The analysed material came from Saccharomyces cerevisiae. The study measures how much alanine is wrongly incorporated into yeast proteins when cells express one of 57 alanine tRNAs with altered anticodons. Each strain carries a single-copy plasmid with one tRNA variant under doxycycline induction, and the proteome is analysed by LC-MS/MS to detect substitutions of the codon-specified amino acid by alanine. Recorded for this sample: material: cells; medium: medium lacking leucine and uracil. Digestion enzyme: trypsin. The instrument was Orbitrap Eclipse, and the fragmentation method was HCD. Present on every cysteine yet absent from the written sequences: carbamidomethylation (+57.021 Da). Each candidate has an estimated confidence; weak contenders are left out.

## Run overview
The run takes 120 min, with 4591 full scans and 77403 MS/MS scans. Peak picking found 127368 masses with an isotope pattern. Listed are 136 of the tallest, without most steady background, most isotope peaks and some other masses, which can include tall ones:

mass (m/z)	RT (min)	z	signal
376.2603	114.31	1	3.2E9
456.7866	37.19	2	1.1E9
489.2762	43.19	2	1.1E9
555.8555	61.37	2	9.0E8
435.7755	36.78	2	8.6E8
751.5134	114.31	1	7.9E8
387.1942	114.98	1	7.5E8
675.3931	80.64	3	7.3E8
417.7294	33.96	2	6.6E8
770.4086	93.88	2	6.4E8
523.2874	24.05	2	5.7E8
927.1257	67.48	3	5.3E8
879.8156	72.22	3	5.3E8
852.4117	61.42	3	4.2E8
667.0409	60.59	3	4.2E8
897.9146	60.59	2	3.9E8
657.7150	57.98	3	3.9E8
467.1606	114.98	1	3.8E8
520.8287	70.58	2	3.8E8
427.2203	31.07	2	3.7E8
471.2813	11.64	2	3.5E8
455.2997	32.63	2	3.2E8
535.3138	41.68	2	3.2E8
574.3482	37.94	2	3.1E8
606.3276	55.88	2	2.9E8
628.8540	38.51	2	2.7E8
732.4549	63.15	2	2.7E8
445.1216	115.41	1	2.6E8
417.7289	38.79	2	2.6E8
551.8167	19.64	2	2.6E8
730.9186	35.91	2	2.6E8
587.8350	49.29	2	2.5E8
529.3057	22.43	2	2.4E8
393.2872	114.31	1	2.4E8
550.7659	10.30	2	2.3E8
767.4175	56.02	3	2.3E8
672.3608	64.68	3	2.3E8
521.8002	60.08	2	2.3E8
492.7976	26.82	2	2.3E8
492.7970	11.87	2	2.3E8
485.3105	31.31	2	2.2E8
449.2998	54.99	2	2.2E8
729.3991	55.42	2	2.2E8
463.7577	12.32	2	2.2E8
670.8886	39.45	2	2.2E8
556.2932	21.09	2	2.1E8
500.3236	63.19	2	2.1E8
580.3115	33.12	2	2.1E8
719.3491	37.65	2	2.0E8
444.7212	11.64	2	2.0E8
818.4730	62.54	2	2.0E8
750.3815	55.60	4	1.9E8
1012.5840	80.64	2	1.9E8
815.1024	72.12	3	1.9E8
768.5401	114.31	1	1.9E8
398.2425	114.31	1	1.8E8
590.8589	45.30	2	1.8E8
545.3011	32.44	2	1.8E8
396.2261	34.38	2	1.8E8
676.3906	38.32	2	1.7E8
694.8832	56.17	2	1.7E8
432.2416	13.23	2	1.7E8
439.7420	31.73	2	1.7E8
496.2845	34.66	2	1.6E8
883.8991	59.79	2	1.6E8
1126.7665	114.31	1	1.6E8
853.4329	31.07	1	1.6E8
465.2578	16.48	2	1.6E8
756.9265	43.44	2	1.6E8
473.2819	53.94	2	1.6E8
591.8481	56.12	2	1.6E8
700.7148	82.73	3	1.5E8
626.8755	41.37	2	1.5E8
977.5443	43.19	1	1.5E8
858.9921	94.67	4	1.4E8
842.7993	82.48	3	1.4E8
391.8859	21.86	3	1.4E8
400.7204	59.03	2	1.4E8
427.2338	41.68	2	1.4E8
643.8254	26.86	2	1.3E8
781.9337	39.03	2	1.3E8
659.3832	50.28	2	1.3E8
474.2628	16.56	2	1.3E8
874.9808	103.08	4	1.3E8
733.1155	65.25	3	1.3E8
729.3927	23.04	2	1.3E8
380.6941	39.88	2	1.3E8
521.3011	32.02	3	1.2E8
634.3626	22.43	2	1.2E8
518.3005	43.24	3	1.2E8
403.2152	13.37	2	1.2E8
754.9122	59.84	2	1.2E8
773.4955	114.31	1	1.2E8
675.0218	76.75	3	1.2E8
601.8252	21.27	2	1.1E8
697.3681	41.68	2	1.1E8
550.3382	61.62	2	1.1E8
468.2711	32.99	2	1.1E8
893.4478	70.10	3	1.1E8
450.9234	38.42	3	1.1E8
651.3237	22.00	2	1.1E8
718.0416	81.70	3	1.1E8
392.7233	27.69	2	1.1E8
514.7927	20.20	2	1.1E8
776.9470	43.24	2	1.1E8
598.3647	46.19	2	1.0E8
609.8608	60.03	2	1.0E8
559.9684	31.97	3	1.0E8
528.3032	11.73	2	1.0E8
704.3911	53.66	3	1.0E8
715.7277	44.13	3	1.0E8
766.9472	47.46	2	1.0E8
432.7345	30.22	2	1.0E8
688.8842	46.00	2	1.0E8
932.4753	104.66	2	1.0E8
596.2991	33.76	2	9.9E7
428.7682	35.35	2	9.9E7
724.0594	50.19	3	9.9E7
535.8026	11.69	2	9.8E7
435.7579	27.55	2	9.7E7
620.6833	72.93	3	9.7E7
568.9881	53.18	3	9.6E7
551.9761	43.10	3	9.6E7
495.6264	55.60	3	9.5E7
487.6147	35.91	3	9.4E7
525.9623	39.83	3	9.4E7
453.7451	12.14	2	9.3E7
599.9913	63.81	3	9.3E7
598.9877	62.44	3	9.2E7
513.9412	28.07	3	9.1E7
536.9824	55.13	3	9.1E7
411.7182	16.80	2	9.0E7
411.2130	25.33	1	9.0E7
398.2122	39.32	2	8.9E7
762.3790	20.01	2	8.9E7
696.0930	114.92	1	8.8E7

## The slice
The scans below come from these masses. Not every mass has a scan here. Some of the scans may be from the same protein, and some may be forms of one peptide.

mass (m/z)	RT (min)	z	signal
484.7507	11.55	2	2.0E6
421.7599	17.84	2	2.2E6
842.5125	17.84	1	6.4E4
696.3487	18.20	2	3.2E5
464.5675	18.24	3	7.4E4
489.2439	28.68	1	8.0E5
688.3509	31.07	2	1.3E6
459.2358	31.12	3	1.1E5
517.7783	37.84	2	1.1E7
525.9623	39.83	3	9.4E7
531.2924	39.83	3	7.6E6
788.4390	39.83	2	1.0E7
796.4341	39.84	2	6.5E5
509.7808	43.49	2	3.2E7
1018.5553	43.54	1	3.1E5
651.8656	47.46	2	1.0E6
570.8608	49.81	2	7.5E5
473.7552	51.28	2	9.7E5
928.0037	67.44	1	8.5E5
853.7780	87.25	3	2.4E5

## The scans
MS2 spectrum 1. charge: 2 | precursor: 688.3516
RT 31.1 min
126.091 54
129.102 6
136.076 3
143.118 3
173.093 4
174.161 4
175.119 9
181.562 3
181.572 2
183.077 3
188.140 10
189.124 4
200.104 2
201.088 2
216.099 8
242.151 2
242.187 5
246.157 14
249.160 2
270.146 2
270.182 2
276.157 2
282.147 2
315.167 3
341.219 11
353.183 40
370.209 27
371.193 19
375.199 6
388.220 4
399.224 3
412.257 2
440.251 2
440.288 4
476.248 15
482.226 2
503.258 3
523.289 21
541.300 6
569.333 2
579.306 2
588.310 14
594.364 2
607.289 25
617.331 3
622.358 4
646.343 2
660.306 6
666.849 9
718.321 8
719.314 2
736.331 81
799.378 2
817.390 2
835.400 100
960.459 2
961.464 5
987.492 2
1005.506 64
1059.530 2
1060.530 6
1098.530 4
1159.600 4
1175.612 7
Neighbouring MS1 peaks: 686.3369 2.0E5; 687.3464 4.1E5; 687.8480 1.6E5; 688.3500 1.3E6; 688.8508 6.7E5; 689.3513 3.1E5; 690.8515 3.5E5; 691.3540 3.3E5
First choice: EAK(ac)K(ac)VEMTEAR (90%)
Source protein: Nucleolar protein 58 (NOP58, Q12499)
Marked peaks:
126.091 imm K(ac)-17
143.118 imm K(ac)
173.093 a_2
175.119 y_1
183.077 b_2-18
201.088 b_2
242.151 int. AK(ac)
242.187 int. K(ac)V-28
246.157 y_2
270.182 int. K(ac)V
341.219 int. K(ac)K(ac)
353.183 b_3-18
371.193 b_3
375.199 y_3
399.224 int. K(ac)VE
412.257 int. AK(ac)K(ac)
440.288 int. K(ac)K(ac)V
476.248 y_4
503.258 y_8^2
523.289 b_4-18
541.300 b_4
569.333 int. K(ac)K(ac)VE
579.306 y_9-18^2
588.310 y_9^2
607.289 y_5
622.358 b_5-18
718.321 y_6-18
736.331 y_6
817.390 y_7-18
835.400 y_7
987.492 y_8-18
1005.506 y_8
1175.612 y_9

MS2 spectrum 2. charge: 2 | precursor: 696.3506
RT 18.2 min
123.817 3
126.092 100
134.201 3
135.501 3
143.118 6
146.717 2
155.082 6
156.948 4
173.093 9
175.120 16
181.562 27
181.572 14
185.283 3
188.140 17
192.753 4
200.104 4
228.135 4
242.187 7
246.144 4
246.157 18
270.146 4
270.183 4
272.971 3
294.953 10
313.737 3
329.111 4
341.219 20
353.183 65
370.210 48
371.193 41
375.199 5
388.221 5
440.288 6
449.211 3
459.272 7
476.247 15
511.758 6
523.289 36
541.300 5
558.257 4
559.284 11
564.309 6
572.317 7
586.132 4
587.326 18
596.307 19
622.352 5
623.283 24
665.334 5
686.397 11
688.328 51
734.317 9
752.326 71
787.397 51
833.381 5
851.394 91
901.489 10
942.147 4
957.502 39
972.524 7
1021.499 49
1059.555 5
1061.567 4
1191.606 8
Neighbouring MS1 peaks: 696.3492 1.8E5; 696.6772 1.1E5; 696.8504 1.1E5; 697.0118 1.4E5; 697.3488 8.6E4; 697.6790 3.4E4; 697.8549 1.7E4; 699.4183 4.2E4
Relative to scan 1, this peptide measures about 16.00 Da heavier. Shared peaks include that scan's b_3, b_4, y_1, y_2, y_3 and y_4. Shifted by that mass: scan 1's y_5 to 623.283, y_6 to 752.326, y_7 to 851.394, y_8 to 1021.499, y_9 to 1191.606.
First choice: EAK(ac)K(ac)VEM(ox)TEAR (90%)
Source protein: Nucleolar protein 58 (NOP58, Q12499)
Marked peaks:
126.092 imm K(ac)-17
143.118 imm K(ac)
173.093 a_2
175.120 y_1
242.187 int. K(ac)V-28
246.157 y_2
270.183 int. K(ac)V
341.219 int. K(ac)K(ac)
353.183 b_3-18
371.193 b_3
375.199 y_3
440.288 int. K(ac)K(ac)V
476.247 y_4
523.289 b_4-18
541.300 b_4
559.284 y_5-64
564.309 y_9-64^2
596.307 y_9^2
622.352 b_5-18
623.283 y_5
688.328 y_6-64
734.317 y_6-18
752.326 y_6
787.397 y_7-64
833.381 y_7-18
851.394 y_7
957.502 y_8-64
1021.499 y_8
1191.606 y_9

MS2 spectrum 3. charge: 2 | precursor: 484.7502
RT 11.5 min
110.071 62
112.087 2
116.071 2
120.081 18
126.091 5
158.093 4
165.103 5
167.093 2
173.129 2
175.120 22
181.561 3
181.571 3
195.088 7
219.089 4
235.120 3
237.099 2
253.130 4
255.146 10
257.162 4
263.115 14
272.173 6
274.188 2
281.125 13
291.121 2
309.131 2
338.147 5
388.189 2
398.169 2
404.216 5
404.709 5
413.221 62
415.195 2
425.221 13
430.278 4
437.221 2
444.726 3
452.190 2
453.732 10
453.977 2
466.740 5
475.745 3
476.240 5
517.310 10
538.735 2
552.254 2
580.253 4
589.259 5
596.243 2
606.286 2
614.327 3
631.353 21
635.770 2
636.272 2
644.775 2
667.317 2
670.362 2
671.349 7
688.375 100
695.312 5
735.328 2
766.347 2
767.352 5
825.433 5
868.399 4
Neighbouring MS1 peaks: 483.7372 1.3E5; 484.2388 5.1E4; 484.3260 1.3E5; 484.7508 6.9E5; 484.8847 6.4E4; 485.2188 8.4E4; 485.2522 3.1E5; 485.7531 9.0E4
First choice: (ac)-THGNSGVVR (90%)
Source protein: Large ribosomal subunit protein eL33A (RPL33A, P05744) (or a close relative)
Marked peaks:
110.071 imm H
112.087 imm R-17
116.071 a_1
158.093 y_1-17
167.093 int. HG-28
175.120 y_1
195.088 int. HG
253.130 a_2
257.162 y_2-17
263.115 b_2-18
274.188 y_2
281.125 b_2
309.131 int. HGN
338.147 b_3
404.216 y_8-18^2
404.709 y_8-17^2
413.221 y_8^2
430.278 y_4
452.190 b_4
475.745 parent-18^2
476.240 parent-17^2
517.310 y_5
596.243 b_6
614.327 y_6-17
631.353 y_6
667.317 a_7
670.362 y_7-18
671.349 y_7-17
688.375 y_7
695.312 b_7
825.433 y_8

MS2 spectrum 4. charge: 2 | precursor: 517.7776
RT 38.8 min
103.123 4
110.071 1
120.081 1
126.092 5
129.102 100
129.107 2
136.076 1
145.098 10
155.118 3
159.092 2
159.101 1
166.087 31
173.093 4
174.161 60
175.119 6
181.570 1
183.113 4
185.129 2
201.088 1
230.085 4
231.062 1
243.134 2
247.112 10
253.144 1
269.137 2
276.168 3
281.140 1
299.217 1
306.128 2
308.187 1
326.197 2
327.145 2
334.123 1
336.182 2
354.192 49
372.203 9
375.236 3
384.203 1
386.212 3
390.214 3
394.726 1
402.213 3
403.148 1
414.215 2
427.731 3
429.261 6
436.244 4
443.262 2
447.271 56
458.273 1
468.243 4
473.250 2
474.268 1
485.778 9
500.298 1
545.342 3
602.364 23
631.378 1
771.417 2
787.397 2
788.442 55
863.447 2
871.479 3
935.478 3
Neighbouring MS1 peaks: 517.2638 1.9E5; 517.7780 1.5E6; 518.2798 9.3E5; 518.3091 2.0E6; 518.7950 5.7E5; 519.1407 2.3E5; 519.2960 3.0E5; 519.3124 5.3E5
First choice: VM(ox)WGK(ac)VTR (99%)
Source protein: Large ribosomal subunit protein eL33A (RPL33A, P05744) (or a close relative)
Marked peaks:
126.092 imm K(ac)-17
159.092 imm W
175.119 y_1
183.113 b_2-64
247.112 b_2
276.168 y_2
375.236 y_3
386.212 y_6-17^2
394.726 y_6^2
414.215 int. WGK(ac)
436.244 y_7-64^2
468.243 y_7^2
485.778 parent-64^2
545.342 y_4
602.364 y_5
771.417 y_6-17
788.442 y_6
871.479 y_7-64
935.478 y_7

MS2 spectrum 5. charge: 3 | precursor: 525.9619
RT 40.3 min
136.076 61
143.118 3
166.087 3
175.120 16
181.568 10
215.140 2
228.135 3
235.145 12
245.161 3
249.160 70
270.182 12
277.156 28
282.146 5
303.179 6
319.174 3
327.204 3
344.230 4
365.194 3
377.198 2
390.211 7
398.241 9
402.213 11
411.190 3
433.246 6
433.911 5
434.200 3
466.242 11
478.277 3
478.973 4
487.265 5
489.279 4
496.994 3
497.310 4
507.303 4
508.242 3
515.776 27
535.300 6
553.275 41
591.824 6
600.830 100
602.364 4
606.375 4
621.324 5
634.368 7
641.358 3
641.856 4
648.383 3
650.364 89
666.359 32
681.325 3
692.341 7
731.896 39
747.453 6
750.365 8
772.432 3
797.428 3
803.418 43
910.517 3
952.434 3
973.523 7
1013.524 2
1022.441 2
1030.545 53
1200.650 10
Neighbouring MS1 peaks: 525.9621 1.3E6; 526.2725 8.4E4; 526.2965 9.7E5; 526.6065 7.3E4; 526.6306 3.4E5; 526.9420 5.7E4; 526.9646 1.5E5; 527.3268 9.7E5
First choice: LYVK(ac)GK(ac)HLSYQR (90%)
Source protein: Large ribosomal subunit protein eL33A (RPL33A, P05744) (or a close relative)
Marked peaks:
136.076 imm Y
143.118 imm K(ac)
175.120 y_1
228.135 int. K(ac)G
249.160 a_2
270.182 int. VK(ac)
277.156 b_2
303.179 y_2
327.204 int. VK(ac)G
365.194 int. GK(ac)H
398.241 int. K(ac)GK(ac)
402.213 y_6^2
433.246 int. YVK(ac)
433.911 y_10^3
466.242 y_3
478.277 int. GK(ac)HL
487.265 y_7^2
497.310 int. VK(ac)GK(ac)
515.776 y_8^2
535.300 int. K(ac)GK(ac)H
553.275 y_4
591.824 y_9-18^2
600.830 y_9^2
641.358 y_10-18^2
641.856 y_10-17^2
650.364 y_10^2
666.359 y_5
731.896 y_11^2
803.418 y_6
910.517 b_7
973.523 y_7
1013.524 y_8-17
1030.545 y_8
1200.650 y_9

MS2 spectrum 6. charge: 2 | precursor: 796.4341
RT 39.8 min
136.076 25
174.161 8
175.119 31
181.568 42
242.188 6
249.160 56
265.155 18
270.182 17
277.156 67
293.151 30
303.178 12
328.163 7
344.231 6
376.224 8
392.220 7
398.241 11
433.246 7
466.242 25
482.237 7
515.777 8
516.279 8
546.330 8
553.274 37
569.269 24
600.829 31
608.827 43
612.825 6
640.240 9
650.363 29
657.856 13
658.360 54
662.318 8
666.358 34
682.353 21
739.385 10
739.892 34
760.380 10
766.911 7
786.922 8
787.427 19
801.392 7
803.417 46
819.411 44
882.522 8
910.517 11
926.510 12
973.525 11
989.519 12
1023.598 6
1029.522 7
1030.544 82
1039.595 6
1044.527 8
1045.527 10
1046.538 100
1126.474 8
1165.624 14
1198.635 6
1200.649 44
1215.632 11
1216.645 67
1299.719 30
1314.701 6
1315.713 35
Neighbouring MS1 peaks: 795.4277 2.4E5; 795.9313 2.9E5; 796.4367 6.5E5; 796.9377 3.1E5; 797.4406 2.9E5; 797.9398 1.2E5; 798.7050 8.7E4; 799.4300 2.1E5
Compared with scan 5, this peptide measures about 15.99 Da heavier. Shared peaks include scan 5's b_2, y_1, y_2, y_3, y_4, y_5 and y_6. Shifted by that mass, divided by the ion's charge: that scan's b_7 to 926.510, y_9 to 1216.645, y_9^2 to 608.827, y_10^2 to 658.360, y_11^2 to 739.892.
First choice: LYVK(succ)GKHLSYQR (55%); else LYVKGK(succ)HLSYQR (35%); else something unlisted (10%)
Source protein: Large ribosomal subunit protein eL33A (RPL33A, P05744) (or a close relative)
Marked peaks (best match):
136.076 imm Y
175.119 y_1
249.160 a_2
277.156 b_2
303.178 y_2
376.224 b_3
466.242 y_3
553.274 y_4
608.827 y_9^2
658.360 y_10^2
666.358 y_5
739.892 y_11^2
787.427 parent-18^2
803.417 y_6
926.510 b_7
1039.595 b_8
1198.635 y_9-18
1216.645 y_9
1315.713 y_10

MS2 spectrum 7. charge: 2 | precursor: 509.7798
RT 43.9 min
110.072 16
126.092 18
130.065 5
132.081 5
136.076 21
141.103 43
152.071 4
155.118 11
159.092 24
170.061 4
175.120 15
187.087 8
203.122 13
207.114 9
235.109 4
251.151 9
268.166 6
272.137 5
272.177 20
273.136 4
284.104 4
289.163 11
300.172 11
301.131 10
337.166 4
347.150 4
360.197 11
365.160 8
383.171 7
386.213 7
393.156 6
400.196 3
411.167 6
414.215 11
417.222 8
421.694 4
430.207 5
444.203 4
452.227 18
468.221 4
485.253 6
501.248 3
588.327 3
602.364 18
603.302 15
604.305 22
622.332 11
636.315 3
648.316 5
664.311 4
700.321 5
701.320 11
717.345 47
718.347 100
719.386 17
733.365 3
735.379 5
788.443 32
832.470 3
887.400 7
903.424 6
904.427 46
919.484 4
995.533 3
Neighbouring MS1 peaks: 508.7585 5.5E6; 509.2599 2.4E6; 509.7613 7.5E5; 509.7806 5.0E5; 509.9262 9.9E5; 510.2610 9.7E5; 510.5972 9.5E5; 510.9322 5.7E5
Relative to scan 4, this peptide measures about 16.00 Da lighter. Recurring here: that scan's y_1, y_5 and y_6. Shifted by that mass: scan 4's y_7 to 919.484.
First choice: VMWGK(ac)VTR (99%)
Source protein: Large ribosomal subunit protein eL33A (RPL33A, P05744) (or a close relative)
Marked peaks:
126.092 imm K(ac)-17
159.092 imm W
175.120 y_1
203.122 a_2
386.213 y_6-17^2
414.215 b_7-17^2
602.364 y_5
788.443 y_6
919.484 y_7
Likely also present: IWNWQNR, 2+, precursor 508.76. Ions: y_2 289.163, b_2 300.172, y_3 417.222, y_4 603.302, y_5 717.345, y_6 903.424

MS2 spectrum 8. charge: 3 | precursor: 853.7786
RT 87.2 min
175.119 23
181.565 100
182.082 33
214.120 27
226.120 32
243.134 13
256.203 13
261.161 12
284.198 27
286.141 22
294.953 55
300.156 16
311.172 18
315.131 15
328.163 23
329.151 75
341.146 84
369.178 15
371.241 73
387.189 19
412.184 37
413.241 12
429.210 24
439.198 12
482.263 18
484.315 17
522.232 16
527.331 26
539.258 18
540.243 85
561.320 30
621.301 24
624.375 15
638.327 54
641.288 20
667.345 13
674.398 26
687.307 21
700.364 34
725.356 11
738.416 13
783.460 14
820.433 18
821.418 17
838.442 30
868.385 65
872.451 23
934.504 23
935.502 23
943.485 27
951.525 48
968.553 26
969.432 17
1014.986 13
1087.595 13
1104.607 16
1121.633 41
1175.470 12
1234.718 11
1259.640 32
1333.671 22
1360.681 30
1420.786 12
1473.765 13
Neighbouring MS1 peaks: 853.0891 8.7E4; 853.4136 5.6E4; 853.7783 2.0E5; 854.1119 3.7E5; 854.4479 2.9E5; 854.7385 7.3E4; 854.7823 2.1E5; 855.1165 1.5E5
First choice: VNNPNVSLIK(ac)IEGVATPQDAQFY (99%)
Source protein: Large ribosomal subunit protein eL33A (RPL33A, P05744)
Marked peaks:
182.082 y_1
214.120 b_2
286.141 int. EGV
300.156 int. IEG
311.172 int. PNV
315.131 int. QDA
328.163 b_3
329.151 y_2
341.146 int. PQD
412.184 int. PQDA
413.241 int. K(ac)IE
439.198 y_3-18
484.315 int. SLIK(ac)
522.232 b_5-17
539.258 b_5
540.243 int. PQDAQ
561.320 b_10^2
621.301 b_6-17
624.375 int. PNVSLI
638.327 b_6
687.307 int. PQDAQF
725.356 b_7
820.433 b_8-18
821.418 b_8-17
838.442 b_8
868.385 y_7
934.504 b_9-17
935.502 b_9-17 13C
951.525 b_9
969.432 y_8
1104.607 b_10-17
1121.633 b_10
1234.718 b_11
1420.786 b_13

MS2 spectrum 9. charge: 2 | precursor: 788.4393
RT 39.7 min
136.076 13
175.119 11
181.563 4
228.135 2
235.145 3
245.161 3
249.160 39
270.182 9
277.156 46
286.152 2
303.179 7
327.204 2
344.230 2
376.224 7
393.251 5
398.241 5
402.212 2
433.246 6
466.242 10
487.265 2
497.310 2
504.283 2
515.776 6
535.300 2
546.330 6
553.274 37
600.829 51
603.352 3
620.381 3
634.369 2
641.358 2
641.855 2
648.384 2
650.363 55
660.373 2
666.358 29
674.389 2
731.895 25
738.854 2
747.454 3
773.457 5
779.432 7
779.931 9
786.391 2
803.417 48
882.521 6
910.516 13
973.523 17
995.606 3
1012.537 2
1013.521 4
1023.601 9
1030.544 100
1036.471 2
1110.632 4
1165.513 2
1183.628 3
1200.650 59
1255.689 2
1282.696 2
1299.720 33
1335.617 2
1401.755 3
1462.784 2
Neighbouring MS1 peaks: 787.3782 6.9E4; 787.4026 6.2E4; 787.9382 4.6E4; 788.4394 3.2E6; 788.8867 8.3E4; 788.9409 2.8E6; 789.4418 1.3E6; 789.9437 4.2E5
The same neutral mass as scan 5, in a different charge state. The peaks in common include that scan's y_7, y_7^2, y_8, y_8^2, y_9, y_9^2, y_10^2 and y_11^2.
First choice: LYVK(ac)GK(ac)HLSYQR (90%)
Source protein: Large ribosomal subunit protein eL33A (RPL33A, P05744) (or a close relative)
Marked peaks:
136.076 imm Y
175.119 y_1
228.135 int. K(ac)G
249.160 a_2
270.182 int. VK(ac)
277.156 b_2
286.152 y_2-17
303.179 y_2
327.204 int. VK(ac)G
376.224 b_3
398.241 int. K(ac)GK(ac)
402.212 y_6^2
433.246 int. YVK(ac)
466.242 y_3
487.265 y_7^2
497.310 int. VK(ac)GK(ac)
515.776 y_8^2
535.300 int. K(ac)GK(ac)H
546.330 b_4
553.274 y_4
600.829 y_9^2
603.352 b_5
641.358 y_10-18^2
641.855 y_10-17^2
650.363 y_10^2
666.358 y_5
731.895 y_11^2
773.457 b_6
779.432 parent-18^2
779.931 parent-17^2
786.391 y_6-17
803.417 y_6
882.521 a_7
910.516 b_7
973.523 y_7
995.606 a_8
1012.537 y_8-18
1013.521 y_8-17
1023.601 b_8
1030.544 y_8
1110.632 b_9
1183.628 y_9-17
1200.650 y_9
1255.689 b_10-18
1282.696 y_10-17
1299.720 y_10
1401.755 b_11
1462.784 y_11

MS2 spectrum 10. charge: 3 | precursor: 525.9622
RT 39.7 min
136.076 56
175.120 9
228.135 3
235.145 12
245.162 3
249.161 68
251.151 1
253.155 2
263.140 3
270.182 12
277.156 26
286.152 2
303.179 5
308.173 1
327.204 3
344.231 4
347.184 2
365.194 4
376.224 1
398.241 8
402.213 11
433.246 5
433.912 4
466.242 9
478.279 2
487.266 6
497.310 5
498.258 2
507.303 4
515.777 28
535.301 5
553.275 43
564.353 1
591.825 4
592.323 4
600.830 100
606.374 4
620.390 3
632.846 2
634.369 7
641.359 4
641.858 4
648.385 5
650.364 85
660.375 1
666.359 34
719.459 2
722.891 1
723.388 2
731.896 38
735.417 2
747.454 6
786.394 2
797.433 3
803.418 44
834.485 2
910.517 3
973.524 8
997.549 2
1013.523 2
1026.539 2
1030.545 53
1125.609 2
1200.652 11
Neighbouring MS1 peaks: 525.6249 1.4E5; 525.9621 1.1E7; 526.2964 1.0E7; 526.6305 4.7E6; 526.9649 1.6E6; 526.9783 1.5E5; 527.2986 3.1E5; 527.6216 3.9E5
Same neutral mass as scan 9, in a different charge state and at about the same time. The peaks in common include that scan's y_7, y_7^2, y_8, y_8^2, y_9, y_9^2, y_10^2 and y_11^2.
First choice: LYVK(ac)GK(ac)HLSYQR (90%)
Source protein: Large ribosomal subunit protein eL33A (RPL33A, P05744) (or a close relative)
Marked peaks:
136.076 imm Y
175.120 y_1
228.135 int. K(ac)G
235.145 int. YV-28
249.161 a_2
251.151 int. HL
263.140 int. YV
270.182 int. VK(ac)
277.156 b_2
286.152 y_2-17
303.179 y_2
308.173 int. K(ac)H
327.204 int. VK(ac)G
365.194 int. GK(ac)H
376.224 b_3
398.241 int. K(ac)GK(ac)
402.213 y_6^2
433.246 int. YVK(ac)
433.912 y_10^3
466.242 y_3
478.279 int. GK(ac)HL
487.266 y_7^2
497.310 int. VK(ac)GK(ac)
515.777 y_8^2
535.301 int. K(ac)GK(ac)H
553.275 y_4
591.825 y_9-18^2
592.323 y_9-17^2
600.830 y_9^2
641.359 y_10-18^2
641.858 y_10-18^2 13C
650.364 y_10^2
666.359 y_5
722.891 y_11-18^2
723.388 y_11-17^2
731.896 y_11^2
786.394 y_6-17
803.418 y_6
910.517 b_7
973.524 y_7
1013.523 y_8-17
1030.545 y_8
1200.652 y_9

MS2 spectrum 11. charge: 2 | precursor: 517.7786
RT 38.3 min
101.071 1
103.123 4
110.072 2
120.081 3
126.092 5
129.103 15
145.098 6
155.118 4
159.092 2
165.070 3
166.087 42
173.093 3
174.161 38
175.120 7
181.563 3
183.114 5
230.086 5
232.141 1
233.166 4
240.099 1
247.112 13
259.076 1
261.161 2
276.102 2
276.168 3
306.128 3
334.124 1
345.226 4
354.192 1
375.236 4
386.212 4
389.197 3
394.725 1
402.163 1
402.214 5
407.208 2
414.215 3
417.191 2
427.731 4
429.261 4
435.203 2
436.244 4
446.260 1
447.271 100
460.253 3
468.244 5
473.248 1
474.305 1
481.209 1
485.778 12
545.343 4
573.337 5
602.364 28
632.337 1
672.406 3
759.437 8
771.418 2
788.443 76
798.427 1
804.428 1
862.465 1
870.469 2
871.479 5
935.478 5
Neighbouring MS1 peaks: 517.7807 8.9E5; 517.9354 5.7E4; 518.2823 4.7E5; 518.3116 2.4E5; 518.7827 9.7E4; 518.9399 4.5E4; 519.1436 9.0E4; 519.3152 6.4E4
The same precursor as scan 4. Shared peaks include that scan's y_2, y_3, y_4, y_5, y_6, y_6^2, y_7 and y_7^2.
First choice: VM(ox)WGK(ac)VTR (99%)
Source protein: Large ribosomal subunit protein eL33A (RPL33A, P05744) (or a close relative)
Marked peaks:
126.092 imm K(ac)-17
159.092 imm W
175.120 y_1
183.114 b_2-64
247.112 b_2
276.168 y_2
375.236 y_3
386.212 y_6-17^2
394.725 y_6^2
414.215 int. WGK(ac)
436.244 y_7-64^2
468.244 y_7^2
485.778 parent-64^2
545.343 y_4
602.364 y_5
771.418 y_6-17
788.443 y_6
871.479 y_7-64
935.478 y_7

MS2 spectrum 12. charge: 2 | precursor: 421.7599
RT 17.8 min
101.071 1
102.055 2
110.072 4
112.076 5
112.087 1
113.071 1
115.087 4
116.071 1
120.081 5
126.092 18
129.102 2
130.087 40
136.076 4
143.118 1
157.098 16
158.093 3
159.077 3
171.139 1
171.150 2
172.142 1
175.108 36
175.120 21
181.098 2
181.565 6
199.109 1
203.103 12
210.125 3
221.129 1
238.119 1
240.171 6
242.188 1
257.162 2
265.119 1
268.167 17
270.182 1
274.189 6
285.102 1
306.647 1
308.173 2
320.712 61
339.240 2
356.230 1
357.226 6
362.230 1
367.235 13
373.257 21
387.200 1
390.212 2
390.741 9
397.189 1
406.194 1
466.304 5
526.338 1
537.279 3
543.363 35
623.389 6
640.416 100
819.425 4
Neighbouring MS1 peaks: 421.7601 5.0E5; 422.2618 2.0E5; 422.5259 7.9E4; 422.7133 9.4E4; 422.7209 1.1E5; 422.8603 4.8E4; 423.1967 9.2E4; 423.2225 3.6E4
First choice: TTPK(ac)VVR (99%)
Source protein: Nucleolar protein 58 (NOP58, Q12499)
Marked peaks:
112.087 imm R-17
126.092 imm K(ac)-17
143.118 imm K(ac)
158.093 y_1-17
175.108 a_2
175.120 y_1
181.098 int. TP-18
199.109 int. TP
203.103 b_2
240.171 int. PK(ac)-28
242.188 int. K(ac)V-28
257.162 y_2-17
268.167 int. PK(ac)
270.182 int. K(ac)V
274.189 y_2
320.712 y_5^2
356.230 y_3-17
362.230 y_6-18^2
367.235 int. PK(ac)V
373.257 y_3
466.304 int. PK(ac)VV
526.338 y_4-17
543.363 y_4
623.389 y_5-17
640.416 y_5

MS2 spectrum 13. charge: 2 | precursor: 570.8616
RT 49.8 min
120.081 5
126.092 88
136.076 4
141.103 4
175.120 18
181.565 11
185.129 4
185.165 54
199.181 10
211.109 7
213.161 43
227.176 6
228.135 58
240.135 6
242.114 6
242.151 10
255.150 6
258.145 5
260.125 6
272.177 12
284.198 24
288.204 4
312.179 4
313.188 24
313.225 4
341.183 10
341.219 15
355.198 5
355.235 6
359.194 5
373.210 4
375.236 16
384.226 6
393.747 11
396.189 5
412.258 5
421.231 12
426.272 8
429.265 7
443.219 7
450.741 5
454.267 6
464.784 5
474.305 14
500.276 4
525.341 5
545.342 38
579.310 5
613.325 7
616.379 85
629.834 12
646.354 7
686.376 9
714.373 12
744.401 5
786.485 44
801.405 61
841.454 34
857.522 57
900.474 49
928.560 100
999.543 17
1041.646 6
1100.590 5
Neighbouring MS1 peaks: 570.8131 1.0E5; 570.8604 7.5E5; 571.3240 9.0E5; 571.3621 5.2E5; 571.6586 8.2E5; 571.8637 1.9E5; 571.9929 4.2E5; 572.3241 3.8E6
First choice: VLAAK(ac)AAVSLR (99%)
Source protein: Nucleolar protein 58 (NOP58, Q12499)
Marked peaks:
126.092 imm K(ac)-17
175.120 y_1
185.129 int. LA
185.165 a_2
213.161 b_2
240.135 int. AVS-18
242.151 int. AK(ac)
258.145 int. AVS
284.198 b_3
288.204 y_2
313.188 int. AAK(ac)
355.235 b_4
375.236 y_3
384.226 int. AAK(ac)A
393.747 y_7^2
412.258 int. K(ac)AAV
426.272 int. LAAK(ac)
429.265 y_8^2
464.784 y_9^2
474.305 y_4
525.341 b_5
545.342 y_5
616.379 y_6
786.485 y_7
857.522 y_8
928.560 y_9
1041.646 y_10

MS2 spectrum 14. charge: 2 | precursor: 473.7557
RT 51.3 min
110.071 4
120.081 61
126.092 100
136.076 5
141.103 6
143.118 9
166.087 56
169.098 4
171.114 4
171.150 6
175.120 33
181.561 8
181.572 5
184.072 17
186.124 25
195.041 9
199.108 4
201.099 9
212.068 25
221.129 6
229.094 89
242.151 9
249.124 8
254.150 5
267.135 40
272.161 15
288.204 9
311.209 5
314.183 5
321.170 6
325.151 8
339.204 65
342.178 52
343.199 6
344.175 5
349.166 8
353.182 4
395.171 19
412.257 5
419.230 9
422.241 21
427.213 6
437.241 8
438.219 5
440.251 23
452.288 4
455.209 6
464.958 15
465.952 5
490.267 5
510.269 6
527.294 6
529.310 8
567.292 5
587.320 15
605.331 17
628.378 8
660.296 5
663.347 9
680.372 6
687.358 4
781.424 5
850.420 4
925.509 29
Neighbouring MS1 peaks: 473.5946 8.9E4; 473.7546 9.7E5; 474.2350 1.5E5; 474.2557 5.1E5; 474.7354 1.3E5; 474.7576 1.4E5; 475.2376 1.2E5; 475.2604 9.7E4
First choice: NNLPAK(ac)TF (99%)
Source protein: Large ribosomal subunit protein eL33A (RPL33A, P05744) (or a close relative)
Marked peaks:
120.081 imm F
126.092 imm K(ac)-17
141.103 int. PA-28
143.118 imm K(ac)
166.087 y_1
169.098 int. PA
201.099 a_2
212.068 b_2-17
229.094 b_2
242.151 int. AK(ac)
249.124 y_2-18
254.150 int. K(ac)T-18
267.135 y_2
272.161 int. K(ac)T
314.183 a_3
325.151 b_3-17
339.204 int. PAK(ac)
342.178 b_3
343.199 int. AK(ac)T
419.230 y_3-18
437.241 y_3
440.251 int. PAK(ac)T
452.288 int. LPAK(ac)
490.267 y_4-18
510.269 b_5
587.320 y_5-18
605.331 y_5
663.347 b_6-17
680.372 b_6
781.424 b_7

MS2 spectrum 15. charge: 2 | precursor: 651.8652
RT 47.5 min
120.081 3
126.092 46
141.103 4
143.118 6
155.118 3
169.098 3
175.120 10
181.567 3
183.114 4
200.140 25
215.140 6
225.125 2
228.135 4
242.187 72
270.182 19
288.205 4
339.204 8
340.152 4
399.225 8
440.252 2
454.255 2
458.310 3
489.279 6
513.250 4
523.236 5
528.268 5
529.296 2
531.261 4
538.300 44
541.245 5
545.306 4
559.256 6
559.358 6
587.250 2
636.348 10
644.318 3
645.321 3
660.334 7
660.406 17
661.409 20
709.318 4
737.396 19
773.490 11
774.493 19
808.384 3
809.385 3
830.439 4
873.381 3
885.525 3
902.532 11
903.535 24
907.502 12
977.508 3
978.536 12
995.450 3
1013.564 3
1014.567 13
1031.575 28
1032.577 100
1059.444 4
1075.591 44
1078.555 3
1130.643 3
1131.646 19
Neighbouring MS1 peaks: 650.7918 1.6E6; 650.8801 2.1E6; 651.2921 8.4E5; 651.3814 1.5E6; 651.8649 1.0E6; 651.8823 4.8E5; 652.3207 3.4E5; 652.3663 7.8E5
First choice: NLPAK(ac)TFGASVR (99%)
Source protein: Large ribosomal subunit protein eL33A (RPL33A, P05744) (or a close relative)
Marked peaks:
120.081 imm F
126.092 imm K(ac)-17
143.118 imm K(ac)
175.120 y_1
200.140 a_2
228.135 b_2
339.204 int. PAK(ac)
440.252 int. PAK(ac)T
454.255 y_8^2
489.279 y_5
529.296 y_10-18^2
538.300 y_10^2
636.348 y_6
737.396 y_7
907.502 y_8
978.536 y_9
1075.591 y_10

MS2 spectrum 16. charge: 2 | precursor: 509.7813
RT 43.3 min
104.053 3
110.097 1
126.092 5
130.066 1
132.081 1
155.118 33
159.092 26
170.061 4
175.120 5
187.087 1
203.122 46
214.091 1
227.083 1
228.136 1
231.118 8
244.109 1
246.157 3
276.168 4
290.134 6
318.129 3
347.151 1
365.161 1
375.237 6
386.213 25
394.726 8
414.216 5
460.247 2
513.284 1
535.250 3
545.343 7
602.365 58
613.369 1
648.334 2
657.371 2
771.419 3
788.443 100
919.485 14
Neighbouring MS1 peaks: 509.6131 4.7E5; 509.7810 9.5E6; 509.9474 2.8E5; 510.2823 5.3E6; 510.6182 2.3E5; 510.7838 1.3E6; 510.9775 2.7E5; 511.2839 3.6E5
Same precursor as scan 7. Recurring here: that scan's y_1, y_5, y_6 and y_7.
First choice: VMWGK(ac)VTR (99%)
Source protein: Large ribosomal subunit protein eL33A (RPL33A, P05744) (or a close relative)
Marked peaks:
104.053 imm M
126.092 imm K(ac)-17
159.092 imm W
175.120 y_1
203.122 a_2
228.136 int. GK(ac)
231.118 b_2
244.109 int. WG
276.168 y_2
290.134 int. MW-28
318.129 int. MW
375.237 y_3
386.213 y_6-17^2
394.726 y_6^2
414.216 b_7-17^2
460.247 y_7^2
513.284 int. WGK(ac)V
545.343 y_4
602.365 y_5
771.419 y_6-17
788.443 y_6
919.485 y_7

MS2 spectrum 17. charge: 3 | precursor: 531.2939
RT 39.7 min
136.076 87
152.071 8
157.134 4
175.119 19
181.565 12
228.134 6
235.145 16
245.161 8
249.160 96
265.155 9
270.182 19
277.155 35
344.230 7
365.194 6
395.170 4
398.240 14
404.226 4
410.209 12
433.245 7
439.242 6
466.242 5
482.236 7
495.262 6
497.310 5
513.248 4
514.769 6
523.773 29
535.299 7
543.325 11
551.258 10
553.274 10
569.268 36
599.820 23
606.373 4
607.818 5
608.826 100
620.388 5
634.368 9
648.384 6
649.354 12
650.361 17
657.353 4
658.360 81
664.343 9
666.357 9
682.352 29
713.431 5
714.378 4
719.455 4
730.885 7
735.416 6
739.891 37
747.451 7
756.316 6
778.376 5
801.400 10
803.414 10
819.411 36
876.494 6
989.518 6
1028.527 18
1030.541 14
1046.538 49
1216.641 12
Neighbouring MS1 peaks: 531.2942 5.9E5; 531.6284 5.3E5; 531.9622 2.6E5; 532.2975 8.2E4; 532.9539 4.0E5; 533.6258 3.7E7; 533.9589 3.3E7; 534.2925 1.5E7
Compared with scan 10, this peptide measures about 16.00 Da heavier. Recurring here: scan 10's b_2, y_1, y_3, y_4, y_5 and y_6. Shifted by that mass, divided by the ion's charge: scan 10's y_9 to 1216.641, y_9^2 to 608.826, y_10^2 to 658.360, y_10^3 to 439.242, y_11^2 to 739.891.
First choice: LYVK(succ)GKHLSYQR (65%); else LYVKGK(succ)HLSYQR (20%)
Source protein: Large ribosomal subunit protein eL33A (RPL33A, P05744) (or a close relative)
Marked peaks (best match):
136.076 imm Y
175.119 y_1
249.160 a_2
277.155 b_2
439.242 y_10^3
466.242 y_3
553.274 y_4
599.820 y_9-18^2
608.826 y_9^2
649.354 y_10-18^2
658.360 y_10^2
666.357 y_5
730.885 y_11-18^2
739.891 y_11^2
803.414 y_6
1216.641 y_9

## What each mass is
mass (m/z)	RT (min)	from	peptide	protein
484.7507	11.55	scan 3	(ac)-THGNSGVVR	RPL33A (or a close relative)
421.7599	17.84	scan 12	TTPK(ac)VVR	NOP58
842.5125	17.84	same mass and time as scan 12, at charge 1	TTPK(ac)VVR	NOP58
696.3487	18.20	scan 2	EAK(ac)K(ac)VEM(ox)TEAR	NOP58
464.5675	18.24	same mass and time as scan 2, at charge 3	EAK(ac)K(ac)VEM(ox)TEAR	NOP58
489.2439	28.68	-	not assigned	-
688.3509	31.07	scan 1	EAK(ac)K(ac)VEMTEAR	NOP58
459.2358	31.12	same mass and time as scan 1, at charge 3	EAK(ac)K(ac)VEMTEAR	NOP58
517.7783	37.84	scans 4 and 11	VM(ox)WGK(ac)VTR	RPL33A (or a close relative)
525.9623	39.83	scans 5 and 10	LYVK(ac)GK(ac)HLSYQR	RPL33A (or a close relative)
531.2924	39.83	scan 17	LYVK(succ)GKHLSYQR (site uncertain)	RPL33A (or a close relative)
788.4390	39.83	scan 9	LYVK(ac)GK(ac)HLSYQR	RPL33A (or a close relative)
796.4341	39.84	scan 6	LYVK(succ)GKHLSYQR (site uncertain)	RPL33A (or a close relative)
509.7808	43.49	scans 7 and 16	VMWGK(ac)VTR	RPL33A (or a close relative)
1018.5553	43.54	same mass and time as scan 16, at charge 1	VMWGK(ac)VTR	RPL33A (or a close relative)
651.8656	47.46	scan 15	NLPAK(ac)TFGASVR	RPL33A (or a close relative)
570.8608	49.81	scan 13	VLAAK(ac)AAVSLR	NOP58
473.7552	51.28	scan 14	NNLPAK(ac)TF	RPL33A (or a close relative)
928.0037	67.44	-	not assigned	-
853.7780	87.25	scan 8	VNNPNVSLIK(ac)IEGVATPQDAQFY	RPL33A

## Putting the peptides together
- Scans 1, 2, 12 and 13: 3 peptides of Nucleolar protein 58 (NOP58, Q12499). These scans cover residues 362-372 and 408-425 of its 511 residues.
- Scans 3, 4, 5, 6, 7, 8, 9, 10, 11, 14, 15, 16 and 17: 6 peptides of Large ribosomal subunit protein eL33A (RPL33A, P05744). These scans cover residues 7-18, 22-44, 66-82 and 87-99 of its 107 residues. 5 of the peptides could also come from a close relative.